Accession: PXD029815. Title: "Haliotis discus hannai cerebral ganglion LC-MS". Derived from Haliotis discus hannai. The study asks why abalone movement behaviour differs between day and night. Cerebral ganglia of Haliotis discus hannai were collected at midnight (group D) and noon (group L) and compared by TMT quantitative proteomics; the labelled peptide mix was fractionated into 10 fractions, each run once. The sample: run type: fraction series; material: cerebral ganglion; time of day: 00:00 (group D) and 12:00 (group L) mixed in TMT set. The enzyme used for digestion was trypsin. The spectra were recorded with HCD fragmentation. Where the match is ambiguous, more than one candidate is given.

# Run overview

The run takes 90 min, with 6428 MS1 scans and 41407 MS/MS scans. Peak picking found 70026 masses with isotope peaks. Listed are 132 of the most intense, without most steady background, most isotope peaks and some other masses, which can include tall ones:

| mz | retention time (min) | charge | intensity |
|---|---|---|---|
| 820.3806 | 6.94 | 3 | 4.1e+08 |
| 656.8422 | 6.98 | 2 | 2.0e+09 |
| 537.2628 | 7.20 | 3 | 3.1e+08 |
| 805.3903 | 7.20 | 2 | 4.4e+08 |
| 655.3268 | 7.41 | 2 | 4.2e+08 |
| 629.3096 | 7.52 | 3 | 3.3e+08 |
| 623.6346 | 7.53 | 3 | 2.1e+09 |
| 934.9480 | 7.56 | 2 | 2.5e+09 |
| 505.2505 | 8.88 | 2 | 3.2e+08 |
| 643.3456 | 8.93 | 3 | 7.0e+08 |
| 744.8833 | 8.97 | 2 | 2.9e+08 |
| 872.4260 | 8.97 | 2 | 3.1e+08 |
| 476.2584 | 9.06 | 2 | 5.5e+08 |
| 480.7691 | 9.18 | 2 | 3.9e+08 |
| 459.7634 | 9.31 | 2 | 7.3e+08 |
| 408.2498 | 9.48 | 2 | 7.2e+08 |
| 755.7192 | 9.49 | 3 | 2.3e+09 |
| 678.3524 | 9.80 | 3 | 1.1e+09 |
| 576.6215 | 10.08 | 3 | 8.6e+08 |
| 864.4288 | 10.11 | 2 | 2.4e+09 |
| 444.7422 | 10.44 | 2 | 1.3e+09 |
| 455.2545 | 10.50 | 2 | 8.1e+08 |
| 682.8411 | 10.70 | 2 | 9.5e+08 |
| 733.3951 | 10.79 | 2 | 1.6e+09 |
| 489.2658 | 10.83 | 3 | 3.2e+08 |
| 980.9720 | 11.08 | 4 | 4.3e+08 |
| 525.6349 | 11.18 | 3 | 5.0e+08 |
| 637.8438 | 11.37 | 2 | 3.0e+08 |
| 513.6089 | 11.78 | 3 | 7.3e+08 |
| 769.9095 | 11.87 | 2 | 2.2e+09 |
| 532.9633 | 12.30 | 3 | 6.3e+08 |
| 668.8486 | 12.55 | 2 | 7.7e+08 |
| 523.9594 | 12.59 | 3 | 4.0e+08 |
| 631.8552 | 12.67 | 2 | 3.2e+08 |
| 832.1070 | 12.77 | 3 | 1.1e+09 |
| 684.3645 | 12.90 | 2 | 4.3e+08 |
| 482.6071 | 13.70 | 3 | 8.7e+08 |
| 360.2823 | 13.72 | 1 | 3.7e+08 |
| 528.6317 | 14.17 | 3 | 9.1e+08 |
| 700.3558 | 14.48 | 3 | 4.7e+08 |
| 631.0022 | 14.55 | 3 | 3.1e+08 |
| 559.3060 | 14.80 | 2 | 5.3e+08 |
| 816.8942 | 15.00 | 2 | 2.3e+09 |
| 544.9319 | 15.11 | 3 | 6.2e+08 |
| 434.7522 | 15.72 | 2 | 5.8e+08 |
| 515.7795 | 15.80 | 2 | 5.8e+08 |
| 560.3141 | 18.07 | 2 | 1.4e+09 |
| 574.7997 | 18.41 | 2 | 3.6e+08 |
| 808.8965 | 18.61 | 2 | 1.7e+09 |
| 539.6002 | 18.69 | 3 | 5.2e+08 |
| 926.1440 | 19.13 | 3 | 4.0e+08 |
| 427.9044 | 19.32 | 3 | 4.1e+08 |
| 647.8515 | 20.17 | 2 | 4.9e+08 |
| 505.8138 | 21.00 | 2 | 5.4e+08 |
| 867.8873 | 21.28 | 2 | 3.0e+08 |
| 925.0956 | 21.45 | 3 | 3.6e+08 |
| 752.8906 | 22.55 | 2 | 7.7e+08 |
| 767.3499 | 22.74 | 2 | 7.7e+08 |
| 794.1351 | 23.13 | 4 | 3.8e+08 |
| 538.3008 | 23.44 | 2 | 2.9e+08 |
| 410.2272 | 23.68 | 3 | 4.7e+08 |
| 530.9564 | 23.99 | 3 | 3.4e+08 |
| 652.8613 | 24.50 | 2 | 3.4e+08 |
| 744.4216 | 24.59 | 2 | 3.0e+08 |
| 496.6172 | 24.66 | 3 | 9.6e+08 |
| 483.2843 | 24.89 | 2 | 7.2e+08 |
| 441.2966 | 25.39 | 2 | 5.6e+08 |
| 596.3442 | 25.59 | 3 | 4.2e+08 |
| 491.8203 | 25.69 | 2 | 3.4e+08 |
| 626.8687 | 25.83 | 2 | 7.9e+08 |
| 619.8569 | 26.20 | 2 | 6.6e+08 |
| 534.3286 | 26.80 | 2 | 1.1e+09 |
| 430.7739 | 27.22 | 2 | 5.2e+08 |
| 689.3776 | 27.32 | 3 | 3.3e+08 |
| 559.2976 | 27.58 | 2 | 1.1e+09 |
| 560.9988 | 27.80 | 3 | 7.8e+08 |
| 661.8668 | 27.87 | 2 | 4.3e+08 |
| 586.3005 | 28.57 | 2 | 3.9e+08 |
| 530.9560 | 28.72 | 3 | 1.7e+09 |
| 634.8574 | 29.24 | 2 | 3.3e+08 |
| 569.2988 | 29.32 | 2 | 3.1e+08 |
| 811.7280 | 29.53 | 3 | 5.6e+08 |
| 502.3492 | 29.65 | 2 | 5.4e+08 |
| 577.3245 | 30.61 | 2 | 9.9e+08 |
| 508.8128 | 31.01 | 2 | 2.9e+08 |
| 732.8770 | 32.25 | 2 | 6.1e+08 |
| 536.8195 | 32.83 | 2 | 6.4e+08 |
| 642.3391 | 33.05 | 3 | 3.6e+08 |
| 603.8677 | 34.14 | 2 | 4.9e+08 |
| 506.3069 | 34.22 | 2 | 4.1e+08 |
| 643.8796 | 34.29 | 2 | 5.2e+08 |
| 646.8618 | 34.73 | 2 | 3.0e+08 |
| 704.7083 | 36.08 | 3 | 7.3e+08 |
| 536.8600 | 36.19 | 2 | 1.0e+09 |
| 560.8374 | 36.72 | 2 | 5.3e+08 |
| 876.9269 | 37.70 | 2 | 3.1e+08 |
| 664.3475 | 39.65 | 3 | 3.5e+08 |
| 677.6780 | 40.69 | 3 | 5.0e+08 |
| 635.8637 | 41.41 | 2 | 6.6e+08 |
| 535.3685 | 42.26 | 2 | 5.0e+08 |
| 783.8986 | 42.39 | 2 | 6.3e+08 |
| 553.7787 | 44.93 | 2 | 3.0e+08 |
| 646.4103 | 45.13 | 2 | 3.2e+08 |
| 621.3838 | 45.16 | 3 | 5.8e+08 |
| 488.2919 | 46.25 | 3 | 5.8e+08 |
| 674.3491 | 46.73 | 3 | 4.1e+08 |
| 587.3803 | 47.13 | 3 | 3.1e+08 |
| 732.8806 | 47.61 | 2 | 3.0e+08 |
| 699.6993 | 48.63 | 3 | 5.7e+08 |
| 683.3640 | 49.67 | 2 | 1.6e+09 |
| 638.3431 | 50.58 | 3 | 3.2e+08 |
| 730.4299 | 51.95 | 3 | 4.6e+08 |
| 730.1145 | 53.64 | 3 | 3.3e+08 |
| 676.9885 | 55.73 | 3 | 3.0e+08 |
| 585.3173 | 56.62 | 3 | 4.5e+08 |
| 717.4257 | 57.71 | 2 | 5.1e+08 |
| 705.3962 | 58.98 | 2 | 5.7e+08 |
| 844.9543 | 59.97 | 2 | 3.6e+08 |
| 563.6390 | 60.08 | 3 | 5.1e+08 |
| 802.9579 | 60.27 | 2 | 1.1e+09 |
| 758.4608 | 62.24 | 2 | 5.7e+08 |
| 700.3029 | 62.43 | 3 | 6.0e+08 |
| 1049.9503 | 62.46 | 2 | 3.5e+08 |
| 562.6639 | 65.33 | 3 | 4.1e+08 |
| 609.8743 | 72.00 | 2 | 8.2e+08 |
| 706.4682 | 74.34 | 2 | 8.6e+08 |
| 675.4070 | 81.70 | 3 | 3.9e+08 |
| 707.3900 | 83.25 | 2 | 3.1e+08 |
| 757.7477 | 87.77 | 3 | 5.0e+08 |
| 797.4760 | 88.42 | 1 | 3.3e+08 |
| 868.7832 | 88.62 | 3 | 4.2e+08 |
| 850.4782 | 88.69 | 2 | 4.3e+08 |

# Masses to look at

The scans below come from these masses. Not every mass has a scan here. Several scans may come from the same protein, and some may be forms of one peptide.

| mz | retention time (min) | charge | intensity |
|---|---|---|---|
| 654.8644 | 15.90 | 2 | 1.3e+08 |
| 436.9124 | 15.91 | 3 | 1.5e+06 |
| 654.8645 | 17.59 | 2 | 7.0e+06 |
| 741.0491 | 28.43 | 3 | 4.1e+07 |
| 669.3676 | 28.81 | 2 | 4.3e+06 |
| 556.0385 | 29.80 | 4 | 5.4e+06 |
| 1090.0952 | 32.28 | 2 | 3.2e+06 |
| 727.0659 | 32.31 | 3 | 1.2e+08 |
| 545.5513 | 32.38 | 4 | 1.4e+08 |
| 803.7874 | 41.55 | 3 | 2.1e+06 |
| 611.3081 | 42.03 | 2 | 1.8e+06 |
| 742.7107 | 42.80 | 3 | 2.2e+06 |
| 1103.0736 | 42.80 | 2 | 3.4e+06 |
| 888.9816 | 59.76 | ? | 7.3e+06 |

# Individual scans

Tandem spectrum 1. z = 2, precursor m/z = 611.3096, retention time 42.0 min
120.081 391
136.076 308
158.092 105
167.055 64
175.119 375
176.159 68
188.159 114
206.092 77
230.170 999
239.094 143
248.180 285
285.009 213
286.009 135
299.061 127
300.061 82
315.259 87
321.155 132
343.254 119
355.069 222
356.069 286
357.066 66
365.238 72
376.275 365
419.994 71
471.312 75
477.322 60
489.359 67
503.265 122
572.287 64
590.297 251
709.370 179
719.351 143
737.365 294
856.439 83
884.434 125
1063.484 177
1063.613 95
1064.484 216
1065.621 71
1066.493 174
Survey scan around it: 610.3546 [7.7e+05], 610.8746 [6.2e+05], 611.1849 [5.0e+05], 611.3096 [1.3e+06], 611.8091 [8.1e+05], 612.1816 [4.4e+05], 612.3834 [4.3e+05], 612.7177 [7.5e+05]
Peak assignments: 175.119 -> y1; 719.351 -> y5; 503.265 -> b3; 590.297 -> b4; 737.365 -> b5; 884.434 -> b6; 158.092 -> y1-17; 321.155 -> y2-17; 572.287 -> b4-18; 709.370 -> a5; 856.439 -> a6; 120.081 -> imm. F; 136.076 -> imm. Y; 230.170 -> intact tag
Suggested sequence: [TMT6plex]-GSESFFYR
Chance of being right: 99%

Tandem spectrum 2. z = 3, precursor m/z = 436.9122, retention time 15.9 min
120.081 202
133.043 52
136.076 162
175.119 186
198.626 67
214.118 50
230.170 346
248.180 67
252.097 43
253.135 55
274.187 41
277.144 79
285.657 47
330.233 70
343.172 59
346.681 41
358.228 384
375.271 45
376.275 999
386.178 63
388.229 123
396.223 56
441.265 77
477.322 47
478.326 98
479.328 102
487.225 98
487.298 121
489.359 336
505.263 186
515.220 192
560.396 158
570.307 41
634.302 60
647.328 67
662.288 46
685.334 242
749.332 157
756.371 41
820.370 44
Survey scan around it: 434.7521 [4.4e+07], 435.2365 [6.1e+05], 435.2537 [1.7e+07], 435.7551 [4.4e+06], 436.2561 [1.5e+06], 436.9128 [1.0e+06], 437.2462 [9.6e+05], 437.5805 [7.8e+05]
Peak assignments: 376.275 -> y1; 489.359 -> y2; 560.396 -> y3; 358.228 -> b1; 505.263 -> b2; 634.302 -> b3; 749.332 -> b4; 820.370 -> b5; 441.265 -> b2-64; 570.307 -> b3-64; 685.334 -> b4-64; 756.371 -> b5-64; 330.233 -> a1; 230.170 -> intact tag
Suggested sequence: [TMT6plex]-QM[Oxidation]EDALK[TMT6plex]
Chance of being right: 99%

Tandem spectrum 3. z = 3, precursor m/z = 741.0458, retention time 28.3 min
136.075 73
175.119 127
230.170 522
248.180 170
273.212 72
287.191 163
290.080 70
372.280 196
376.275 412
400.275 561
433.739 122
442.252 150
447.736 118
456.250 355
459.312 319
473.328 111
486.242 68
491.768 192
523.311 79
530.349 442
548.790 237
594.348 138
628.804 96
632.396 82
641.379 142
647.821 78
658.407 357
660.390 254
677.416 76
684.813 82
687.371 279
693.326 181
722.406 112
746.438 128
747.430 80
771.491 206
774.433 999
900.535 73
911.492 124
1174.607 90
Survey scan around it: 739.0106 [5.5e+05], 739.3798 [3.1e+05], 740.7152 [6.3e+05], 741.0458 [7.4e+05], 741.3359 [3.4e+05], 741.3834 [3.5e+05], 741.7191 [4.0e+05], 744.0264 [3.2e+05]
Peak assignments: 376.275 -> y1; 523.311 -> y2; 594.348 -> y3; 722.406 -> y4; 287.191 -> b1; 400.275 -> b2; 660.390 -> b4; 774.433 -> b5; 911.492 -> b6; 456.250 -> b6^2+; 491.768 -> b7^2+; 548.790 -> b8^2+; 628.804 -> b9^2+; 693.326 -> b10^2+; 459.312 -> y2-64; 530.349 -> y3-64; 658.407 -> y4-64; 771.491 -> y5-64; 900.535 -> y6-64; 1174.607 -> y8-64; 447.736 -> b6-17^2+; 684.813 -> b10-17^2+; 372.280 -> a2; 632.396 -> a4; 746.438 -> a5; 290.080 -> int C[Carbamidomethyl]E; 136.075 -> imm. Y; 230.170 -> intact tag
Suggested sequence: [TMT6plex]-GLPYNHANC[Carbamidomethyl]EIQAM[Oxidation]K[TMT6plex] at M+1
Chance of being right: 98%

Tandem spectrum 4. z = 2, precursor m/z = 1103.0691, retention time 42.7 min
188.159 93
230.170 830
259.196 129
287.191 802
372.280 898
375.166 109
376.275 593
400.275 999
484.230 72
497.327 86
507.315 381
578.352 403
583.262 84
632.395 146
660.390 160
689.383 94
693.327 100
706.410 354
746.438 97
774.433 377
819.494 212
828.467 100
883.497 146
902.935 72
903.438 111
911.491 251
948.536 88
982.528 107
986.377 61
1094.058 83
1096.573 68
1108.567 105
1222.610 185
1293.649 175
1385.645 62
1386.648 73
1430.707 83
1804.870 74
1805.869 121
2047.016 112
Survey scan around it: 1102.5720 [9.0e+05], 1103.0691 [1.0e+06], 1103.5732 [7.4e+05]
Peak assignments: 376.275 -> y1; 507.315 -> y2; 578.352 -> y3; 706.410 -> y4; 819.494 -> y5; 948.536 -> y6; 1108.567 -> y7; 1222.610 -> y8; 1293.649 -> y9; 1430.707 -> y10; 1804.870 -> y13; 902.935 -> y13^2+; 287.191 -> b1; 400.275 -> b2; 497.327 -> b3; 660.390 -> b4; 774.433 -> b5; 911.491 -> b6; 982.528 -> b7; 1096.573 -> b8; 1385.645 -> b10; 693.327 -> b10^2+; 689.383 -> y4-17; 259.196 -> a1; 372.280 -> a2; 632.395 -> a4; 746.438 -> a5; 883.497 -> a6; 1094.058 -> p-17^2+; 375.166 -> int PYN; 583.262 -> int PYNHA; 230.170 -> intact tag; 903.438 -> y13^2+ 13C; 1386.648 -> b10 13C; 1805.869 -> y13 13C
Suggested sequence: [TMT6plex]-GLPYNHANC[Carbamidomethyl]EIQAMK[TMT6plex] at M+1
Chance of being right: 99%

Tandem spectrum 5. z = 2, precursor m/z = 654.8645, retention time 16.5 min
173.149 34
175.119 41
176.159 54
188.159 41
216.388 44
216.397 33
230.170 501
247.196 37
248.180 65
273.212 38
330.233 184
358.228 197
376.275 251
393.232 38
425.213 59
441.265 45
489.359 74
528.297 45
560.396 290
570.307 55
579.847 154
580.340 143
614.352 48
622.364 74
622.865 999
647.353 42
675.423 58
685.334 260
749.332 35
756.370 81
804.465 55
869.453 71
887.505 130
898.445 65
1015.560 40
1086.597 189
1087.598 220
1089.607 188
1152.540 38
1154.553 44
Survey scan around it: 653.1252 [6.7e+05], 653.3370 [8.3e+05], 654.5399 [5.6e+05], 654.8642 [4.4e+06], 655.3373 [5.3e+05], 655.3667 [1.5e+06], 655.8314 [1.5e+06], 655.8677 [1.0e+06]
Same neutral mass as scan 2, at another charge. Recurring here: scan 2's b1, b4, y1, y2 and y3.
Peak assignments: 376.275 -> y1; 489.359 -> y2; 560.396 -> y3; 675.423 -> y4; 804.465 -> y5; 358.228 -> b1; 749.332 -> b4; 887.505 -> y6-64; 441.265 -> b2-64; 570.307 -> b3-64; 685.334 -> b4-64; 756.370 -> b5-64; 869.453 -> b6-64; 330.233 -> a1; 622.865 -> p-64^2+; 230.170 -> intact tag
Suggested sequence: [TMT6plex]-QM[Oxidation]EDALK[TMT6plex]
Chance of being right: 99%

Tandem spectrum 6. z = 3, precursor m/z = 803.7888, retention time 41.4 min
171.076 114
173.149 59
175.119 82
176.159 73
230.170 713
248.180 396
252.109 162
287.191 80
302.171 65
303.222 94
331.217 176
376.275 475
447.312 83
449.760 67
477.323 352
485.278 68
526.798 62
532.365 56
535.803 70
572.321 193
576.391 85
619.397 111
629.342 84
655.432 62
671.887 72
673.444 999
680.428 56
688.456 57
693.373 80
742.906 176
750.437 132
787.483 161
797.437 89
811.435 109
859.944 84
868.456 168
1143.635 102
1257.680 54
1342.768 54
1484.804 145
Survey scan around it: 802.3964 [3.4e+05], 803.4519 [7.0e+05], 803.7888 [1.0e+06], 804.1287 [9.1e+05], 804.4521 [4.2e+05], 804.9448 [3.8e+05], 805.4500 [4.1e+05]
Peak assignments: 376.275 -> y1; 477.323 -> y2; 576.391 -> y3; 673.444 -> y4; 787.483 -> y5; 331.217 -> b1; 1143.635 -> b8; 572.321 -> b8^2+; 1257.680 -> b9; 629.342 -> b9^2+; 1484.804 -> b11; 742.906 -> b11^2+; 811.435 -> b12^2+; 868.456 -> b13^2+; 655.432 -> y4-18; 680.428 -> b4-17; 859.944 -> b13-17^2+; 303.222 -> a1; 252.109 -> int NH; 230.170 -> intact tag
Suggested sequence: [TMT6plex]-TPLRPFSDNINHNPVTK[TMT6plex] at M+1
Chance of being right: 99%

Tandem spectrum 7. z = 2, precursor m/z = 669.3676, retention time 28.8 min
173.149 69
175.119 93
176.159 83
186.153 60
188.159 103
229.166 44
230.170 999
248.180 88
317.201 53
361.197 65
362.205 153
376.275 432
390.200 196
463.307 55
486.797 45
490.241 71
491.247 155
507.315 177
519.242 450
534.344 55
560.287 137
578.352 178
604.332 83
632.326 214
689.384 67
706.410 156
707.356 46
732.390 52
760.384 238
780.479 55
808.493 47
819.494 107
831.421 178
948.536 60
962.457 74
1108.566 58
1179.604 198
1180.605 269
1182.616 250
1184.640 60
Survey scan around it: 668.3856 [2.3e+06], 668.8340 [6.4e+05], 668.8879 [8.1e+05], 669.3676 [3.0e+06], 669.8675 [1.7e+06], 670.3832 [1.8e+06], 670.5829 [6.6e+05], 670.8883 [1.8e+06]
Peak assignments: 376.275 -> y1; 507.315 -> y2; 578.352 -> y3; 706.410 -> y4; 819.494 -> y5; 948.536 -> y6; 390.200 -> b1; 519.242 -> b2; 632.326 -> b3; 760.384 -> b4; 831.421 -> b5; 962.457 -> b6; 689.384 -> y4-17; 362.205 -> a1; 491.247 -> a2; 604.332 -> a3; 732.390 -> a4; 230.170 -> intact tag
Suggested sequence: [TMT6plex]-C[Carbamidomethyl]EIQAMK[TMT6plex]
Chance of being right: 99%

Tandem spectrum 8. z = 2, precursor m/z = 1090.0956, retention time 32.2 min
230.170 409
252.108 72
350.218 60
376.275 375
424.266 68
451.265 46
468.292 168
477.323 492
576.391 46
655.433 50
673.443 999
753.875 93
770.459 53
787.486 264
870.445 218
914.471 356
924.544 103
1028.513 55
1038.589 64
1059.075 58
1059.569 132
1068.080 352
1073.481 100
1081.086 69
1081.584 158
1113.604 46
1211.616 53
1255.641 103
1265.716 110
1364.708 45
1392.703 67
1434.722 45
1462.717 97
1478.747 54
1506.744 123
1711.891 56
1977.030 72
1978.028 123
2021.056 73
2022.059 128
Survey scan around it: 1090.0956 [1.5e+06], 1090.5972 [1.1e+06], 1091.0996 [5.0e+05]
Peak assignments: 376.275 -> y1; 477.323 -> y2; 576.391 -> y3; 673.443 -> y4; 787.486 -> y5; 924.544 -> y6; 1038.589 -> y7; 1265.716 -> y9; 1711.891 -> y13; 468.292 -> b4; 914.471 -> b8; 1028.513 -> b9; 1255.641 -> b11; 1392.703 -> b12; 1506.744 -> b13; 753.875 -> b13^2+; 655.433 -> y4-18; 770.459 -> y5-17; 451.265 -> b4-17; 1364.708 -> a12; 1478.747 -> a13; 1081.086 -> p-18^2+; 1081.584 -> p-17^2+; 252.108 -> int NH; 230.170 -> intact tag
Suggested sequence: TPLRPFSDNINHNPVTK[TMT6plex]
Chance of being right: 99%

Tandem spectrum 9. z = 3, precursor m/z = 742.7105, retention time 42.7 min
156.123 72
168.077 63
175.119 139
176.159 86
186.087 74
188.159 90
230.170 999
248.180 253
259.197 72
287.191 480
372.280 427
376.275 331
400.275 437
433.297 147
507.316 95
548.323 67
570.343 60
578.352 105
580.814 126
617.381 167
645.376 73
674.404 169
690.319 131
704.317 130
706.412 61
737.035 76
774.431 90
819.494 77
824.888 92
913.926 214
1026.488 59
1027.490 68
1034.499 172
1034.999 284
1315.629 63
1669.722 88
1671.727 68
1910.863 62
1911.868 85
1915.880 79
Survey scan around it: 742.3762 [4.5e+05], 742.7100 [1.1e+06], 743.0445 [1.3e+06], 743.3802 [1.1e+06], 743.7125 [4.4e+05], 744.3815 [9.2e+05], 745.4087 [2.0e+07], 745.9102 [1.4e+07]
Compared with scan 7, the neutral mass is about 888.39 Da heavier. The peaks in common include scan 7's y1, y2, y3, y4 and y5.
Peak assignments: 376.275 -> y1; 507.316 -> y2; 578.352 -> y3; 706.412 -> y4; 819.494 -> y5; 1315.629 -> y9; 913.926 -> y13^2+; 287.191 -> b1; 400.275 -> b2; 774.431 -> b5; 704.317 -> b10^2+; 824.888 -> b12^2+; 259.197 -> a1; 372.280 -> a2; 737.035 -> p-17^3+; 186.087 -> int AN; 230.170 -> intact tag
Suggested sequence: [TMT6plex]-GLPYNHANC[Carbamidomethyl]EIQAMK[TMT6plex] with a sodium ion in place of a proton (+21.982 Da); the site is not settled
Chance of being right: 90%

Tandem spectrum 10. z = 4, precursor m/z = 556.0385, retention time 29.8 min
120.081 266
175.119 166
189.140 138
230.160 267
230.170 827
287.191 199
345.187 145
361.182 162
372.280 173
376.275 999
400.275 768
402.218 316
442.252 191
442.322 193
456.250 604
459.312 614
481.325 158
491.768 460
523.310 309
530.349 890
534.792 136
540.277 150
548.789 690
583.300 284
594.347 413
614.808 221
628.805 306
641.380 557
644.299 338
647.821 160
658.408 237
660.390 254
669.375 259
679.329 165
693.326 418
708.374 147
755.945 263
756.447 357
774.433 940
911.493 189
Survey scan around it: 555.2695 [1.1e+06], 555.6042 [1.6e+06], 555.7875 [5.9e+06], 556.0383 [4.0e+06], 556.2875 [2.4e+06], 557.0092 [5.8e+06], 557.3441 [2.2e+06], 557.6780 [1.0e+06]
Peak assignments: 376.275 -> y1; 523.310 -> y2; 594.347 -> y3; 287.191 -> b1; 400.275 -> b2; 660.390 -> b4; 774.433 -> b5; 911.493 -> b6; 456.250 -> b6^2+; 491.768 -> b7^2+; 548.789 -> b8^2+; 628.805 -> b9^2+; 693.326 -> b10^2+; 459.312 -> y2-64; 530.349 -> y3-64; 658.408 -> y4-64; 540.277 -> b8-17^2+; 372.280 -> a2; 230.170 -> intact tag
Suggested sequence: [TMT6plex]-GLPYNHANC[Carbamidomethyl]EIQAM[Oxidation]K[TMT6plex] at M+1
Chance of being right: 99%

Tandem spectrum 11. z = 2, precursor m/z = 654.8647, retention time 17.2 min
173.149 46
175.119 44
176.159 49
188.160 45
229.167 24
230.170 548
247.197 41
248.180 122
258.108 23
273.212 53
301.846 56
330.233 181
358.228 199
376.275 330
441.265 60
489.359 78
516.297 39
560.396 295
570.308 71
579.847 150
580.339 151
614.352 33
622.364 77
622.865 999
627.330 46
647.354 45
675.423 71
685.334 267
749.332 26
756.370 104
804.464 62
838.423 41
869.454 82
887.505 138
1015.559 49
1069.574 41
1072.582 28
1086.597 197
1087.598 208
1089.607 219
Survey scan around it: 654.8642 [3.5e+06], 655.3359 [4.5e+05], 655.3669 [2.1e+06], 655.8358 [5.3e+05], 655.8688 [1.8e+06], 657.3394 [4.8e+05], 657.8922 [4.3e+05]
Same neutral mass as scan 2, at another charge. The peaks in common include scan 2's b1, b4, y1, y2 and y3.
Peak assignments: 376.275 -> y1; 489.359 -> y2; 560.396 -> y3; 675.423 -> y4; 804.464 -> y5; 358.228 -> b1; 749.332 -> b4; 887.505 -> y6-64; 441.265 -> b2-64; 570.308 -> b3-64; 685.334 -> b4-64; 756.370 -> b5-64; 869.454 -> b6-64; 330.233 -> a1; 622.865 -> p-64^2+; 230.170 -> intact tag
Suggested sequence: [TMT6plex]-QM[Oxidation]EDALK[TMT6plex]
Chance of being right: 99%

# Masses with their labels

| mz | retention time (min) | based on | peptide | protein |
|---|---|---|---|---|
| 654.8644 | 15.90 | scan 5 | [TMT6plex]-QM[Oxidation]EDALK[TMT6plex] | Hemocyanin type 1 (A0A7R6RYX0) |
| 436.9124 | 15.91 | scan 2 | [TMT6plex]-QM[Oxidation]EDALK[TMT6plex] | Hemocyanin type 1 (A0A7R6RYX0) |
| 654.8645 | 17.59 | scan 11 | [TMT6plex]-QM[Oxidation]EDALK[TMT6plex] | Hemocyanin type 1 (A0A7R6RYX0) |
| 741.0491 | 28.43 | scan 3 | [TMT6plex]-GLPYNHANC[Carbamidomethyl]EIQAM[Oxidation]K[TMT6plex] at M+1 | Hemocyanin type 1 (A0A7R6RYX0) |
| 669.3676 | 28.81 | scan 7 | [TMT6plex]-C[Carbamidomethyl]EIQAMK[TMT6plex] | Hemocyanin type 1 (A0A7R6RYX0) |
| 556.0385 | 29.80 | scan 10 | [TMT6plex]-GLPYNHANC[Carbamidomethyl]EIQAM[Oxidation]K[TMT6plex] at M+1 | Hemocyanin type 1 (A0A7R6RYX0) |
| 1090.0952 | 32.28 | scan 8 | TPLRPFSDNINHNPVTK[TMT6plex] | Hemocyanin type 1 (A0A7R6RYX0) |
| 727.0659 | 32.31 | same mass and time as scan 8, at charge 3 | TPLRPFSDNINHNPVTK[TMT6plex] | Hemocyanin type 1 (A0A7R6RYX0) |
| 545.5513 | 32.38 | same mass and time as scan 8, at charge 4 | TPLRPFSDNINHNPVTK[TMT6plex] | Hemocyanin type 1 (A0A7R6RYX0) |
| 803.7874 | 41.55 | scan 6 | [TMT6plex]-TPLRPFSDNINHNPVTK[TMT6plex] at M+1 | Hemocyanin type 1 (A0A7R6RYX0) |
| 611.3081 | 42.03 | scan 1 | [TMT6plex]-GSESFFYR | Hemocyanin type 1 (A0A7R6RYX0) |
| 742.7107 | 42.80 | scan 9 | [TMT6plex]-GLPYNHANC[Carbamidomethyl]EIQAMK[TMT6plex] + a sodium ion in place of a proton (+21.982 Da) (site open) | Hemocyanin type 1 (A0A7R6RYX0) |
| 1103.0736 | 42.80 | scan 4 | [TMT6plex]-GLPYNHANC[Carbamidomethyl]EIQAMK[TMT6plex] at M+1 | Hemocyanin type 1 (A0A7R6RYX0) |
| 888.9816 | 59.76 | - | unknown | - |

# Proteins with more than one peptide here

- Scans 1, 2, 3, 4, 5, 6, 7, 8, 9, 10 and 11: 5 peptides of Hemocyanin type 1 (A0A7R6RYX0, Haliotis discus). These scans cover residues 2595-2601, 2660-2667 and 2738-2769 of its 3420 residues.